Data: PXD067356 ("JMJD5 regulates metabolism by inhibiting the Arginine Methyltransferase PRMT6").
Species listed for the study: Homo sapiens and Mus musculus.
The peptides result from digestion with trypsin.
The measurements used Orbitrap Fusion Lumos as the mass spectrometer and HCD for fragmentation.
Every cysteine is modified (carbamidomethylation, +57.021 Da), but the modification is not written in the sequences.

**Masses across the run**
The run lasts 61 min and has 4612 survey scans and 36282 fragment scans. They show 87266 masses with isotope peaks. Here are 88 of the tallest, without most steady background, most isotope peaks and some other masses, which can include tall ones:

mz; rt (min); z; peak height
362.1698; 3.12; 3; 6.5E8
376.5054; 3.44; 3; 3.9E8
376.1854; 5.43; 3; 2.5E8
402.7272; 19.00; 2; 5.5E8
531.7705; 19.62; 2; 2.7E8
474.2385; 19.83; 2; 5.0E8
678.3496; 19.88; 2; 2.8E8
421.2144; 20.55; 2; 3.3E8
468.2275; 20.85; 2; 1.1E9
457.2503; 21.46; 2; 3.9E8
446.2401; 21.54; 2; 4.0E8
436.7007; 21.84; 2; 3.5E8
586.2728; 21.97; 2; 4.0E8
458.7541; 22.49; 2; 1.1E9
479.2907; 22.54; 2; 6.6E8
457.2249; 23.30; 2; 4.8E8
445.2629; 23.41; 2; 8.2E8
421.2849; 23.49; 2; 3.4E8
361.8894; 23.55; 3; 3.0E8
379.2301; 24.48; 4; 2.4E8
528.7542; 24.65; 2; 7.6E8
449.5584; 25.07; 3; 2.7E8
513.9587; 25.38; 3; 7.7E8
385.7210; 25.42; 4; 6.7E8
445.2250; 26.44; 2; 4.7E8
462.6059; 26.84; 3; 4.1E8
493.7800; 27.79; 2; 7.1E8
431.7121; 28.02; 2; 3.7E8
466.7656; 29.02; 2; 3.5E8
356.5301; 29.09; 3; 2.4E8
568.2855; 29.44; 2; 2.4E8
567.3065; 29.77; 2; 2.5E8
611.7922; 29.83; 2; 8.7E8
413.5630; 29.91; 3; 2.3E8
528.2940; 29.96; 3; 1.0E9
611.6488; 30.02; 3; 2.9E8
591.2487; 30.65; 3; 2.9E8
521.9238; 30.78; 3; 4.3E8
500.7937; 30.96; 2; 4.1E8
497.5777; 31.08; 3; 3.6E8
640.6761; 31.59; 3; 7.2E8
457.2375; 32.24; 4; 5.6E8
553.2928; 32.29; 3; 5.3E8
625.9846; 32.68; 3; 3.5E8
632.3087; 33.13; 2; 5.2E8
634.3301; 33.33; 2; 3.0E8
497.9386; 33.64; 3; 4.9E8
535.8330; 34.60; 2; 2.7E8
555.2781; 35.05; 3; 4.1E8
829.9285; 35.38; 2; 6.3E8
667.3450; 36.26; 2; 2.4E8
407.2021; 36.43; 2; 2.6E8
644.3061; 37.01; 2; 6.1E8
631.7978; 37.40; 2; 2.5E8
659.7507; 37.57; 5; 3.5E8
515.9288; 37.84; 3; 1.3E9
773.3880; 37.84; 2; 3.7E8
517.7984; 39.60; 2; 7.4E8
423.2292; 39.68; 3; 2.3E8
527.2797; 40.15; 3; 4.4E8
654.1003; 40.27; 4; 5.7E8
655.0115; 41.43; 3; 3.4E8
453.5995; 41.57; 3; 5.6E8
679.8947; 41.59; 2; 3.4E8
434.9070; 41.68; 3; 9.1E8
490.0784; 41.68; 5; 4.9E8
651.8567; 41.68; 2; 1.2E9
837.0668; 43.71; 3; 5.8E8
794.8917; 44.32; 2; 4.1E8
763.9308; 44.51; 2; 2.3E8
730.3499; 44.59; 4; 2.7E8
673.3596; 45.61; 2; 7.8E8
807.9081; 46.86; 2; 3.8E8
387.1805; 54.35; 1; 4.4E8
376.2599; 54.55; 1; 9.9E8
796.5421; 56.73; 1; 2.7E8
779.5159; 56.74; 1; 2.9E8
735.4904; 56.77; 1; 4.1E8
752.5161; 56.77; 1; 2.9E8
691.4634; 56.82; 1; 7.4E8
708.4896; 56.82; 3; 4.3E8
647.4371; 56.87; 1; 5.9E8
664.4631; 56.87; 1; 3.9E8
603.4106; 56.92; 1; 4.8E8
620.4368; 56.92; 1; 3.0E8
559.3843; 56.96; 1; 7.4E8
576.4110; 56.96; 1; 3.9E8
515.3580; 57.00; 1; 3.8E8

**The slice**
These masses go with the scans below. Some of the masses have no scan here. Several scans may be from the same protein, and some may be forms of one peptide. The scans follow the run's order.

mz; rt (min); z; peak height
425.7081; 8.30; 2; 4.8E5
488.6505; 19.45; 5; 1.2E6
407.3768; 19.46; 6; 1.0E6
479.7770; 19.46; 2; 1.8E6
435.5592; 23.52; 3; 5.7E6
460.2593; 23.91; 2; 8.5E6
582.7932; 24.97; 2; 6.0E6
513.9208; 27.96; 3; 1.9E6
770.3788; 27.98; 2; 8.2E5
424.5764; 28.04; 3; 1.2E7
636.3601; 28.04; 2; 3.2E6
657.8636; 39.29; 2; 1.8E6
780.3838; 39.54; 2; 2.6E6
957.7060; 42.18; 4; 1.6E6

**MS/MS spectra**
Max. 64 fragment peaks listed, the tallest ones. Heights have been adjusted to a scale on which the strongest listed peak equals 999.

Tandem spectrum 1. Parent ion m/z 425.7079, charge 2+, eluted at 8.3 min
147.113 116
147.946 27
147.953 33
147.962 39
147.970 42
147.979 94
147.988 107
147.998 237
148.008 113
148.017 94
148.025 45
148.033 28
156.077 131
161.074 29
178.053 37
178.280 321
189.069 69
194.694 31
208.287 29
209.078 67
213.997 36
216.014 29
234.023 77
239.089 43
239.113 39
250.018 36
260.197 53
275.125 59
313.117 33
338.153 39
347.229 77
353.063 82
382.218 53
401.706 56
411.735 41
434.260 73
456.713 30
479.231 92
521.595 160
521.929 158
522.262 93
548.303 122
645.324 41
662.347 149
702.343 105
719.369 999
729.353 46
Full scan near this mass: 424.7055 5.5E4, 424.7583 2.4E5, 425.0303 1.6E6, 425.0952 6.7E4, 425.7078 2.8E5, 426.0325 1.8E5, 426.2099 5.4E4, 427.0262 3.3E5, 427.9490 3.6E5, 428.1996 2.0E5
Marked peaks:
| m/z | ion |
|---|---|
| 147.113 | y1 +K |
| 260.197 | y2 +I |
| 347.229 | y3 +S |
| 434.260 | y4 +S |
| 548.303 | y5 +N |
| 662.347 | y6 +N |
| 719.369 | y7 +G |
| 189.069 | b2 +MG |
| 645.324 | y6-NH3 |
| 702.343 | y7-NH3 |
| 161.074 | a2 |
Interpretation: MGNNSSIK (very strong, 99%)

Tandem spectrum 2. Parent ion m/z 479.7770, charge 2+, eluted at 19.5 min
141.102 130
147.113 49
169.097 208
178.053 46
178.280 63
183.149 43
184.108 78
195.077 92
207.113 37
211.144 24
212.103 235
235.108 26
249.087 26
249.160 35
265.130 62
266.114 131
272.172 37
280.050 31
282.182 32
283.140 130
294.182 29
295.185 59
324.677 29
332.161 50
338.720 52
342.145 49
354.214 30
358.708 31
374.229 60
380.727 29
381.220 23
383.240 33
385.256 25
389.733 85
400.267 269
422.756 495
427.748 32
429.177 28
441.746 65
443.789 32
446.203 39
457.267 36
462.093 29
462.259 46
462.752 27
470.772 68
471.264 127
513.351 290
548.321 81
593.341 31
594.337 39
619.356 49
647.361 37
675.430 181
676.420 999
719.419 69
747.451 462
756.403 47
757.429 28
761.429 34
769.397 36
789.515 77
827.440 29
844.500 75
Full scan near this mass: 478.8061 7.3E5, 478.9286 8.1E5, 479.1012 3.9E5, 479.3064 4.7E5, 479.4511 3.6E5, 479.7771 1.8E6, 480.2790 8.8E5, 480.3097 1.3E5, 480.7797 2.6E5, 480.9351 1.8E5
Marked peaks:
| m/z | ion |
|---|---|
| 147.113 | y1 +K |
| 400.267 | y3 +PR |
| 513.351 | y4 +I |
| 676.420 | y5 +Y |
| 747.451 | y6 +A |
| 374.229 | y6++ |
| 844.500 | y7 +P |
| 422.756 | y7++ |
| 212.103 | b2 +NP |
| 283.140 | b3 +A |
| 446.203 | b4 +Y |
| 383.240 | y3-NH3 |
| 195.077 | b2-NH3 |
| 265.130 | b3-H2O |
| 266.114 | b3-NH3 |
| 429.177 | b4-NH3 |
| 184.108 | a2 |
| 470.772 | p-H2O++ |
| 471.264 | p-NH3++ |
| 141.102 | internal PA-CO |
| 169.097 | internal PA |
| 183.149 | internal IP-CO |
| 207.113 | internal AY-CO |
| 211.144 | internal IP |
| 235.108 | internal AY |
| 332.161 | internal PAY |
Interpretation: NPAYIPRK (very strong, 99%)

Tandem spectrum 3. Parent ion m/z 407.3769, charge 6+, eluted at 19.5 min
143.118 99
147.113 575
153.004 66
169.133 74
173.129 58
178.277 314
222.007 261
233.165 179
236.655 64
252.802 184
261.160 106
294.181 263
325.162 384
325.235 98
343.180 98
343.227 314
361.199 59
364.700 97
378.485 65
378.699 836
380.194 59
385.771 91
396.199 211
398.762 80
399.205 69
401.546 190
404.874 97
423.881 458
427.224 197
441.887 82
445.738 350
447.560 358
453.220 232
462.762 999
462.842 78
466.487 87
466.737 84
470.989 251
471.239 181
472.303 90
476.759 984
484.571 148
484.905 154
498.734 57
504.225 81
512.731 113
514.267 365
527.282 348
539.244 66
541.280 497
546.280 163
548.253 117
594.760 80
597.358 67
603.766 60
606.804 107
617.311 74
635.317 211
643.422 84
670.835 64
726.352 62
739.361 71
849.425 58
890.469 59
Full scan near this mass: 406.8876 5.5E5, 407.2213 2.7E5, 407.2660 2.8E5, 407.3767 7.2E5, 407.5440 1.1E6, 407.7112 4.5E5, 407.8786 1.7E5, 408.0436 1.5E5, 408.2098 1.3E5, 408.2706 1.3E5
Marked peaks:
| m/z | ion |
|---|---|
| 147.113 | y1 +K |
| 890.469 | y9 |
| 445.738 | y9++ |
| 514.267 | y10++ +H |
| 343.180 | y10+++ |
| 606.804 | y12++ +GQ |
| 404.874 | y12+++ |
| 635.317 | y13++ +G |
| 423.881 | y13+++ |
| 670.835 | y14++ +A |
| 447.560 | y14+++ |
| 726.352 | y15-H2O++ |
| 325.162 | b3-H2O |
| 396.199 | b4-H2O |
| 453.220 | b5-H2O |
| 378.699 | b7-H2O++ |
| 427.224 | b8-H2O++ |
| 476.759 | b9-H2O++ |
| 541.280 | b10-H2O++ |
| 361.199 | internal GFR |
Interpretation: EGRAGFRPVEAGGQHGGRSGETVK (strong, 90%)

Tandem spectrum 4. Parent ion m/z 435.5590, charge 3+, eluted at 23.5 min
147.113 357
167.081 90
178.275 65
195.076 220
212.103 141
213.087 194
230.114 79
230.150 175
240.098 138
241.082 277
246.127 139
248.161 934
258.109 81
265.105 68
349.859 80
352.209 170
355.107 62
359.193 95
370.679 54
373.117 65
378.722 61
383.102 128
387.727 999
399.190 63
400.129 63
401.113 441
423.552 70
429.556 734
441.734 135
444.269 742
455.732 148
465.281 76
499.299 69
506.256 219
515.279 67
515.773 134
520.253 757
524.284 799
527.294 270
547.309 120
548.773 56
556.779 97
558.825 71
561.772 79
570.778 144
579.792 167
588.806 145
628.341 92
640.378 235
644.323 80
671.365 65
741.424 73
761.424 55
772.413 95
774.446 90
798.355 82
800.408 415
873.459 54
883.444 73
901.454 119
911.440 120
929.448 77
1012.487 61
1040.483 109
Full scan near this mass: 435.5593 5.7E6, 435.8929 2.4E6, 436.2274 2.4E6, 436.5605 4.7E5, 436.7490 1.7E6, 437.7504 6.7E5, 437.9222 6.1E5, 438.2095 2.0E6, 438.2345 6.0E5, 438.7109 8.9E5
Marked peaks:
| m/z | ion |
|---|---|
| 147.113 | y1 +K |
| 248.161 | y2 +T |
| 547.309 | y5 +GLE |
| 352.209 | y6++ +R |
| 774.446 | y7 +A |
| 387.727 | y7++ |
| 444.269 | y8++ +L |
| 524.284 | y9++ +C |
| 349.859 | y9+++ |
| 588.806 | y10++ +E |
| 258.109 | b2 +QE |
| 230.150 | y2-H2O |
| 359.193 | y3-H2O |
| 378.722 | y7-H2O++ |
| 515.279 | y9-H2O++ |
| 515.773 | y9-NH3++ |
| 240.098 | b2-H2O |
| 241.082 | b2-NH3 |
| 400.129 | b3-H2O |
| 401.113 | b3-NH3 |
| 370.679 | b6-H2O++ |
| 798.355 | b7-NH3 |
| 399.190 | b7-H2O++ |
| 911.440 | b8-NH3 |
| 455.732 | b8-H2O++ |
| 1040.483 | b9-NH3 |
| 520.253 | b9-H2O++ |
| 570.778 | b10-H2O++ |
| 230.114 | a2 |
| 429.556 | p-H2O+++ |
Interpretation: QECLARGLETK (very strong, 99%)

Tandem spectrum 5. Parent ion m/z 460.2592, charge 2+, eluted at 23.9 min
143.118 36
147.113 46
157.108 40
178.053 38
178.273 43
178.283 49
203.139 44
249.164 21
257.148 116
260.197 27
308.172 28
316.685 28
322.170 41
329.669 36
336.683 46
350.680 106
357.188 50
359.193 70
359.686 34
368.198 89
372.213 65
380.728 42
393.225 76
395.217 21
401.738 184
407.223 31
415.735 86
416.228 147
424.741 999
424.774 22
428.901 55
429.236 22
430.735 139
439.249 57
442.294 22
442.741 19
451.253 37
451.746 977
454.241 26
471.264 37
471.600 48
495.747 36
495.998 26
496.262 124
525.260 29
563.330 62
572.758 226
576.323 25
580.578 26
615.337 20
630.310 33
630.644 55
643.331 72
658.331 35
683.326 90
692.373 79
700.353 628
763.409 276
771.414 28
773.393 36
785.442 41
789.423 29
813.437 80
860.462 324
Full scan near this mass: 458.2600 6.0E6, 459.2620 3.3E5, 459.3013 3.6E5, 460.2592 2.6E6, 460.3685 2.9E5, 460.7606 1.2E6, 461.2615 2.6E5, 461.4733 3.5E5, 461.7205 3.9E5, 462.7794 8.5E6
Marked peaks: no assignments
Interpretation: unknown

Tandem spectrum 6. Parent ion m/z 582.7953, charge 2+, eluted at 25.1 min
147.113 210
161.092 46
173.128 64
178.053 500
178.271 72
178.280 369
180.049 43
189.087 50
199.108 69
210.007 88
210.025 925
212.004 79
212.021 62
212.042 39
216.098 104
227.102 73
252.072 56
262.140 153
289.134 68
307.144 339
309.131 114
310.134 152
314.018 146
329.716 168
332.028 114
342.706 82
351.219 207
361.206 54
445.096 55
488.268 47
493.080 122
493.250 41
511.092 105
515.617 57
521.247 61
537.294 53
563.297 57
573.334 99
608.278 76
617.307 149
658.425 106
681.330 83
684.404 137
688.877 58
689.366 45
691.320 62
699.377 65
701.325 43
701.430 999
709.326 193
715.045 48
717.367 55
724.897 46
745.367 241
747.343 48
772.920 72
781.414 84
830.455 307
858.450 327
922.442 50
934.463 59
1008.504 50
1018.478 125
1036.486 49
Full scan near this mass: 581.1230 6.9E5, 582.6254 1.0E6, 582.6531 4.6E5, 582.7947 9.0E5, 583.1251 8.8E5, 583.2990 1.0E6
Marked peaks:
| m/z | ion |
|---|---|
| 147.113 | y1 +K |
| 307.144 | y2 +C |
| 488.268 | b4 |
| 617.307 | b5 +E |
| 745.367 | b6 +Q |
| 858.450 | b7 +I |
| 1018.478 | b8 +C |
| 289.134 | y2-H2O |
| 717.367 | a6 |
| 830.455 | a7 |
Interpretation: RLSMEQICK (very strong, 99%)

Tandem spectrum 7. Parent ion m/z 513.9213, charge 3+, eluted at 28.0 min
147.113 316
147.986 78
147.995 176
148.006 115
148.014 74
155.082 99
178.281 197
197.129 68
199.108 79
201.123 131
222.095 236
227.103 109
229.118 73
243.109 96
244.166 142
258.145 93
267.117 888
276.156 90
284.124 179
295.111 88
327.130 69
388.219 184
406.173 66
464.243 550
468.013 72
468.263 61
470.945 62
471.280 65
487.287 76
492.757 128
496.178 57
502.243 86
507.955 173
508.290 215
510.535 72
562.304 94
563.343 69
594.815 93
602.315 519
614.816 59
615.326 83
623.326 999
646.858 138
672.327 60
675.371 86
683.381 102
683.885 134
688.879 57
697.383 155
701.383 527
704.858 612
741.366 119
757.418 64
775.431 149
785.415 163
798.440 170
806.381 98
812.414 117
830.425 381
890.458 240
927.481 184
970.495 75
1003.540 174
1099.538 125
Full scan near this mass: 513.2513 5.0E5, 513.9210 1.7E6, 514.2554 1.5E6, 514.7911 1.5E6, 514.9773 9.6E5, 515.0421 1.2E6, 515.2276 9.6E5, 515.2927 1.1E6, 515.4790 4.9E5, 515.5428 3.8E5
Marked peaks:
| m/z | ion |
|---|---|
| 147.113 | y1 +K |
| 276.156 | y2 +E |
| 775.431 | y6 |
| 388.219 | y6++ |
| 890.458 | y7 +D |
| 1003.540 | y8 +I |
| 594.815 | y10++ +GQ |
| 623.326 | y11++ +G |
| 704.858 | y12++ +Y |
| 295.111 | b2 +MY |
| 258.145 | y2-H2O |
| 757.418 | y6-H2O |
| 614.816 | y11-NH3++ |
| 267.117 | a2 |
| 243.109 | internal GGQ |
| 406.173 | internal YGGQ |
Interpretation: MYGGQIDERTLEK (very strong, 99%)

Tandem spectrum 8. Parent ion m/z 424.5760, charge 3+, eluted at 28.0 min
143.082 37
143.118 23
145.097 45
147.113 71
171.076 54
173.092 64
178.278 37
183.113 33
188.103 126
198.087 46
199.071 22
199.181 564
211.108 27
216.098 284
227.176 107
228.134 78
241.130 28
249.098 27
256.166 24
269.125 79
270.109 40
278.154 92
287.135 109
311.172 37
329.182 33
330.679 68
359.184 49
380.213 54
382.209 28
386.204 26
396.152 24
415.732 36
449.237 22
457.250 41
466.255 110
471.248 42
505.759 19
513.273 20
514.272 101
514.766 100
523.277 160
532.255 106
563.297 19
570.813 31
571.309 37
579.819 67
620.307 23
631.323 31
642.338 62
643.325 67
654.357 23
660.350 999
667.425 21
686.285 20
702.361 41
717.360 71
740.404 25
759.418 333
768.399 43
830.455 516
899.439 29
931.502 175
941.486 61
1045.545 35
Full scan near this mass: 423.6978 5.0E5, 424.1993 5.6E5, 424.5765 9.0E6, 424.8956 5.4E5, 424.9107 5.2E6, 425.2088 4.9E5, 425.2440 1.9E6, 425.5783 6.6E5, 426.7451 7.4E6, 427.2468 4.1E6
Marked peaks:
| m/z | ion |
|---|---|
| 147.113 | y1 +K |
| 278.154 | y2 +M |
| 563.297 | y4 +RE |
| 660.350 | y5 +P |
| 330.679 | y5++ |
| 759.418 | y6 +V |
| 380.213 | y6++ |
| 830.455 | y7 +A |
| 415.732 | y7++ |
| 931.502 | y8 +T |
| 466.255 | y8++ |
| 311.172 | y8+++ |
| 1045.545 | y9 +N |
| 523.277 | y9++ |
| 579.819 | y10++ +L |
| 227.176 | b2 +LL |
| 642.338 | y5-H2O |
| 643.325 | y5-NH3 |
| 457.250 | y8-H2O++ |
| 514.272 | y9-H2O++ |
| 514.766 | y9-NH3++ |
| 570.813 | y10-H2O++ |
| 571.309 | y10-NH3++ |
| 199.181 | a2 |
| 145.097 | internal TA-CO |
| 173.092 | internal TA |
| 188.103 | internal NT-CO |
| 198.087 | internal NT-H2O |
| 216.098 | internal NT |
| 228.134 | internal LN |
| 269.125 | internal NTA-H2O |
| 287.135 | internal NTA |
| 329.182 | internal LNT |
| 386.204 | internal NTAV |
Interpretation: LLNTAVPREMK (very strong, 99%)

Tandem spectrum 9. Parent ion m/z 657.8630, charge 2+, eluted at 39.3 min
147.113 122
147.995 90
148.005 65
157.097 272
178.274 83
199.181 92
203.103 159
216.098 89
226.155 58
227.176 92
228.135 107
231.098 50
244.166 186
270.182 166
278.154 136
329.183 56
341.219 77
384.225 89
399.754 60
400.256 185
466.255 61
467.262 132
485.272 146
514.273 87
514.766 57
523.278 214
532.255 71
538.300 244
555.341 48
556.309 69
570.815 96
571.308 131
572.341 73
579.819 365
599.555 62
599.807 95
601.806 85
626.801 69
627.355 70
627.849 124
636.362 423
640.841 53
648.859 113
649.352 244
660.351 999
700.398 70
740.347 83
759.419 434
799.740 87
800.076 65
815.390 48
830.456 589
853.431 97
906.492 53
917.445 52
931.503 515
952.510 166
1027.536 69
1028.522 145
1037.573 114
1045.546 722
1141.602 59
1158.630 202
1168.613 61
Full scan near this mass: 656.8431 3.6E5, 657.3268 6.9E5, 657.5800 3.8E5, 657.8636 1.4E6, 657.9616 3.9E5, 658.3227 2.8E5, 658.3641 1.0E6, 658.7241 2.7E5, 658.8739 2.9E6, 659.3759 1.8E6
Compared with scan 8, this peptide measures about 43.01 Da heavier. Recurring here: scan 8's y5, y6, y7, y8, y8++, y9, y9++ and y10++. Shifted by that mass: scan 8's b2 to 270.182.
Marked peaks:
| m/z | ion |
|---|---|
| 147.113 | y1 +K |
| 278.154 | y2 +M |
| 660.351 | y5 +PRE |
| 759.419 | y6 +V |
| 830.456 | y7 +A |
| 931.503 | y8 +T |
| 466.255 | y8++ |
| 1045.546 | y9 +N |
| 523.278 | y9++ |
| 1158.630 | y10 +L |
| 579.819 | y10++ |
| 157.097 | b1 +[Carbamyl]-L |
| 270.182 | b2 +L |
| 384.225 | b3 +N |
| 485.272 | b4 +T |
| 556.309 | b5 +A |
| 1037.573 | b9 |
| 1168.613 | b10 +M |
| 1027.536 | y9-H2O |
| 1028.522 | y9-NH3 |
| 514.273 | y9-H2O++ |
| 514.766 | y9-NH3++ |
| 1141.602 | y10-NH3 |
| 570.815 | y10-H2O++ |
| 571.308 | y10-NH3++ |
| 467.262 | b4-H2O |
| 538.300 | b5-H2O |
| 648.859 | p-H2O++ |
| 649.352 | p-NH3++ |
| 216.098 | internal NT |
| 228.135 | internal LN |
| 329.183 | internal LNT |
Interpretation: [Carbamyl]-LLNTAVPREMK (strong, 85%); alternatively anything else (very weak, 15%)

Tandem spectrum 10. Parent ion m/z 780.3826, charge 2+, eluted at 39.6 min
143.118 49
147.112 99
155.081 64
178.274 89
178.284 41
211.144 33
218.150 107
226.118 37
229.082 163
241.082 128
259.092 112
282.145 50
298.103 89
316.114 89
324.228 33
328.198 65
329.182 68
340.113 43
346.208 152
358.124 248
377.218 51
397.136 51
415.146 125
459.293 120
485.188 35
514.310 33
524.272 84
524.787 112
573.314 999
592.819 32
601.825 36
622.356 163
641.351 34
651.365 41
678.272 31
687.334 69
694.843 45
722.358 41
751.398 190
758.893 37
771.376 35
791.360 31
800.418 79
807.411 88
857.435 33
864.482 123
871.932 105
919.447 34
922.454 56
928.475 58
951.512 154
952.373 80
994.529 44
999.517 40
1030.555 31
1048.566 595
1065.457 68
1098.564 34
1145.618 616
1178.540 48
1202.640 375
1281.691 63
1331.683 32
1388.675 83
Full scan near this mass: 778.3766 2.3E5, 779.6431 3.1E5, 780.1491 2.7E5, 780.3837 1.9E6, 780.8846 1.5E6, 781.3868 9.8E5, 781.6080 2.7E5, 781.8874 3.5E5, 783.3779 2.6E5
Marked peaks:
| m/z | ion |
|---|---|
| 147.112 | y1 +K |
| 218.150 | y2 +A |
| 346.208 | y3 +Q |
| 459.293 | y4 +I |
| 622.356 | y5 +Y |
| 751.398 | y6 +E |
| 864.482 | y7 +L |
| 951.512 | y8 +S |
| 1048.566 | y9 +P |
| 524.787 | y9++ |
| 1145.618 | y10 +P |
| 573.314 | y10++ |
| 1202.640 | y11 +G |
| 601.825 | y11++ |
| 1331.683 | y12 +E |
| 229.082 | b2 +[Acetyl]-GE |
| 358.124 | b3 +E |
| 415.146 | b4 +G |
| 328.198 | y3-H2O |
| 329.182 | y3-NH3 |
| 1030.555 | y9-H2O |
| 592.819 | y11-H2O++ |
| 722.358 | y13-NH3++ |
| 340.113 | b3-H2O |
| 397.136 | b4-H2O |
| 678.272 | b7-H2O |
| 791.360 | b8-H2O |
| 771.376 | p-H2O++ |
| 155.081 | internal GP |
| 241.082 | internal EE-H2O |
| 259.092 | internal EE |
| 282.145 | internal PPS |
| 298.103 | internal EEG-H2O |
| 316.114 | internal EEG |
| 524.272 | internal PPSLE |
| 687.334 | internal PPSLEY |
Interpretation: [Acetyl]-GEEGPPSLEYIQAK (very strong, 99%)

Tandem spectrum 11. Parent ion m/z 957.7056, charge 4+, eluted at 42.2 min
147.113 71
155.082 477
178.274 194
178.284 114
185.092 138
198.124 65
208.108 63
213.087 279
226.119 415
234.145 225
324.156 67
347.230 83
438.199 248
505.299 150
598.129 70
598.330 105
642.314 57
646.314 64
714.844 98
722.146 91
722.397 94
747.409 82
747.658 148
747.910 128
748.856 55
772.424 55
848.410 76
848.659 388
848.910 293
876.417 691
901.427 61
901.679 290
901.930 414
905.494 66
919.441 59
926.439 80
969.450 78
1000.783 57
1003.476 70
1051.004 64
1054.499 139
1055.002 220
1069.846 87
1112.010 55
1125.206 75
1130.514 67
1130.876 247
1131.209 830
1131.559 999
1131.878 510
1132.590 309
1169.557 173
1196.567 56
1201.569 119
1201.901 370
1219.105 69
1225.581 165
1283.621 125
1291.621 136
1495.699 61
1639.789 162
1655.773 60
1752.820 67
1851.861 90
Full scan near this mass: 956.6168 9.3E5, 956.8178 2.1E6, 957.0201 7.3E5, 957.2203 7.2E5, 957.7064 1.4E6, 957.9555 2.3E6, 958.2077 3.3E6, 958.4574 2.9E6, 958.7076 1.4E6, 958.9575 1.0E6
Marked peaks:
| m/z | ion |
|---|---|
| 147.113 | y1 +K |
| 234.145 | y2 +S |
| 347.230 | y3 +L |
| 505.299 | y5 +SA |
| 905.494 | y9 |
| 1291.621 | y12 +CPE |
| 646.314 | y12++ |
| 714.844 | y13++ +H |
| 876.417 | y16++ +PPE |
| 969.450 | y18++ +GE |
| 1054.499 | y20++ +GI |
| 1112.010 | y21++ +D |
| 1130.876 | y32+++ |
| 1201.569 | y34+++ +PD |
| 901.427 | y34++++ |
| 155.082 | b2 +GP |
| 226.119 | b3 +A |
| 438.199 | b5 +PD |
| 1495.699 | y28-NH3++ |
| 208.108 | b3-H2O |
| 198.124 | a3 |
| 324.156 | internal EPP |
| 1055.002 | y20++ M+1 |
| 1131.209 | y32+++ M+1 |
| 1201.901 | y34+++ M+1 |
Interpretation: GPAPDPSAQDELGRTLDGIGEPPEHCPETEAVSALSK (strong, 90%)

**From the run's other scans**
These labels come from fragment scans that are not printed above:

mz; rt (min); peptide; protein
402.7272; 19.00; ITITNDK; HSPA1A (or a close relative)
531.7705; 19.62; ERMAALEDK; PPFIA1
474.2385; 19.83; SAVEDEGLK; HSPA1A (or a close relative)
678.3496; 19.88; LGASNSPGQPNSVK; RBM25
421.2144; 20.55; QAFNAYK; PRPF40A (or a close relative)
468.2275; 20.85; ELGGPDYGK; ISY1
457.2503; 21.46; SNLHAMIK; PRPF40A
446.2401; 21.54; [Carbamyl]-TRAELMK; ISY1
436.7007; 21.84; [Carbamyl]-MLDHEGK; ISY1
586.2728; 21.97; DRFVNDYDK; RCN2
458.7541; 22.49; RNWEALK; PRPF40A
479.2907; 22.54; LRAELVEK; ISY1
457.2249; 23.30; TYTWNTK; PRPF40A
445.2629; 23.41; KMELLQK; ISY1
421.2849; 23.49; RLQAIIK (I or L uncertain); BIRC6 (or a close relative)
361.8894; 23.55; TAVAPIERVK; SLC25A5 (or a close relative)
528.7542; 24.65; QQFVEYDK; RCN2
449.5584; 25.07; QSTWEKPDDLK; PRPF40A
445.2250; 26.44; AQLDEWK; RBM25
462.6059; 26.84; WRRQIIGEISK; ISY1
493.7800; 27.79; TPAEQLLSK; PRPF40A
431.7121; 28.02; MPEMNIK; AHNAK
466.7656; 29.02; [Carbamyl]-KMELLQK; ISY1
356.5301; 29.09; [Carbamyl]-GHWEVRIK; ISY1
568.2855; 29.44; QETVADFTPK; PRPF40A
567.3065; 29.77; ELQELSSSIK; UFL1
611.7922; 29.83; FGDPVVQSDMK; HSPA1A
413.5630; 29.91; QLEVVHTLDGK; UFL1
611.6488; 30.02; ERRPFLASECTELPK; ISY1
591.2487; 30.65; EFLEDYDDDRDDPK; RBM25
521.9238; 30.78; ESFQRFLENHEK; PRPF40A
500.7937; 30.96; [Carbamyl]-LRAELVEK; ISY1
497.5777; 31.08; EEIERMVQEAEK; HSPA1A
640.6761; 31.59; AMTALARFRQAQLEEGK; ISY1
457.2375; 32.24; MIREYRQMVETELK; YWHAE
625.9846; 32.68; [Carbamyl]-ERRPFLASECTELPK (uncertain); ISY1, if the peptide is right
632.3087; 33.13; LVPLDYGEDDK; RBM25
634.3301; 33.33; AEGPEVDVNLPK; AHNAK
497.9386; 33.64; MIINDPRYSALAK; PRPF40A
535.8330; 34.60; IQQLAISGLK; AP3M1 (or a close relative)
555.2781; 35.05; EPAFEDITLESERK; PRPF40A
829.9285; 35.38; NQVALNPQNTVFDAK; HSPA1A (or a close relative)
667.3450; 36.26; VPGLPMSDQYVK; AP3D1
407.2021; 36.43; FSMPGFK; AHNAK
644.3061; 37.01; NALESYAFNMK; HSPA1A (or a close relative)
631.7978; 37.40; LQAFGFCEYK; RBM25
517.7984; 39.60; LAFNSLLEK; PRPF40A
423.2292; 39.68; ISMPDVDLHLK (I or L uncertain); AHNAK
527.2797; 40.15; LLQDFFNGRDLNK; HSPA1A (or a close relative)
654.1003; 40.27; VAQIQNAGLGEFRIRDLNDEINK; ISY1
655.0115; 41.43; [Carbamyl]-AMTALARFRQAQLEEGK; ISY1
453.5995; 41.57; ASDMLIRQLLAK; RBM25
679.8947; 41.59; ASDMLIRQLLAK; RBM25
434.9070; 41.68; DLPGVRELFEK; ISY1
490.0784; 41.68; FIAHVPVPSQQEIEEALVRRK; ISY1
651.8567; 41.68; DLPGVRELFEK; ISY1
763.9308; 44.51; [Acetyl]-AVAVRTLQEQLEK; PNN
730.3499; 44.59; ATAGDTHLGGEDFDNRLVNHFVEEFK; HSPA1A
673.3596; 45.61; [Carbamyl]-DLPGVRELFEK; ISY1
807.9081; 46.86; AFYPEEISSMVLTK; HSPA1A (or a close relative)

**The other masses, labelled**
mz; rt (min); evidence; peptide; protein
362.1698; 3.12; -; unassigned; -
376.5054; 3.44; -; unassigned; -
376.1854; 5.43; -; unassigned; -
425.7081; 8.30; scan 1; MGNNSSIK; SIK3
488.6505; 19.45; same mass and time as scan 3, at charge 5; EGRAGFRPVEAGGQHGGRSGETVK; CASC3
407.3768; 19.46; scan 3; EGRAGFRPVEAGGQHGGRSGETVK; CASC3
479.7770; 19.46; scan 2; NPAYIPRK; CASC3
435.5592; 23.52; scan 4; QECLARGLETK; SARNP
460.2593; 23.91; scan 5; unassigned; -
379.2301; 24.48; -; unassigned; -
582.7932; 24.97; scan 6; RLSMEQICK; SIK3
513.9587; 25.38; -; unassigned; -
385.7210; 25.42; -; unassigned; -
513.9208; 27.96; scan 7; MYGGQIDERTLEK; SIK3
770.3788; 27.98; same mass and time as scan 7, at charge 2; MYGGQIDERTLEK; SIK3
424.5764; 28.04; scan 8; LLNTAVPREMK; MTMR4
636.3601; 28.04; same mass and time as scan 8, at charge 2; LLNTAVPREMK; MTMR4
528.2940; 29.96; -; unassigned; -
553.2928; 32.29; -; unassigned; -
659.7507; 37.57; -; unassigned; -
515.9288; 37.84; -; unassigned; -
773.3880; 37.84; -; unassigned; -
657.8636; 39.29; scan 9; [Carbamyl]-LLNTAVPREMK; MTMR4
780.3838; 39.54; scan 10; [Acetyl]-GEEGPPSLEYIQAK; MTMR4
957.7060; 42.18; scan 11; GPAPDPSAQDELGRTLDGIGEPPEHCPETEAVSALSK; MTMR4
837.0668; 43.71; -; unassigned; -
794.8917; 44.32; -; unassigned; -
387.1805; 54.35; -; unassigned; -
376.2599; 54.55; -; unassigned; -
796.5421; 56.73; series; likely a PEG-type polymer or detergent, one of a series with steps of C2H4O; -
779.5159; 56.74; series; likely a PEG-type polymer or detergent, one of a series with steps of C2H4O; -
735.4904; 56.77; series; likely a PEG-type polymer or detergent, one of a series with steps of C2H4O; -
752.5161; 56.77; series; likely a PEG-type polymer or detergent, one of a series with steps of C2H4O; -
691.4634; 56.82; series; likely a PEG-type polymer or detergent, one of a series with steps of C2H4O; -
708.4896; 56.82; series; likely a PEG-type polymer or detergent, one of a series with steps of C2H4O; -
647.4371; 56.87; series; likely a PEG-type polymer or detergent, one of a series with steps of C2H4O; -
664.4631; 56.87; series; likely a PEG-type polymer or detergent, one of a series with steps of C2H4O; -
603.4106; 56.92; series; likely a PEG-type polymer or detergent, one of a series with steps of C2H4O; -
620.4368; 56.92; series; likely a PEG-type polymer or detergent, one of a series with steps of C2H4O; -
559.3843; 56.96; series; likely a PEG-type polymer or detergent, one of a series with steps of C2H4O; -
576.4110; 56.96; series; likely a PEG-type polymer or detergent, one of a series with steps of C2H4O; -
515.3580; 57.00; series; likely a PEG-type polymer or detergent, one of a series with steps of C2H4O; -

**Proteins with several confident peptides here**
- Scans 1, 6 and 7: 3 peptides of Serine/threonine-protein kinase SIK3 (SIK3, Q9Y2K2). These scans cover residues 305-313, 642-649 and 661-673 of its 1321 residues.
- Scans 2 and 3: 2 peptides of Protein CASC3 (CASC3, O15234). These scans cover residues 178-185 and 321-344 of its 703 residues.
- Scans 8, 9, 10 and 11: 3 peptides of Phosphatidylinositol-3,5-bisphosphate 3-phosphatase MTMR4 (MTMR4, Q9NYA4). These scans cover residues 2-15, 704-714 and 730-766 of its 1195 residues.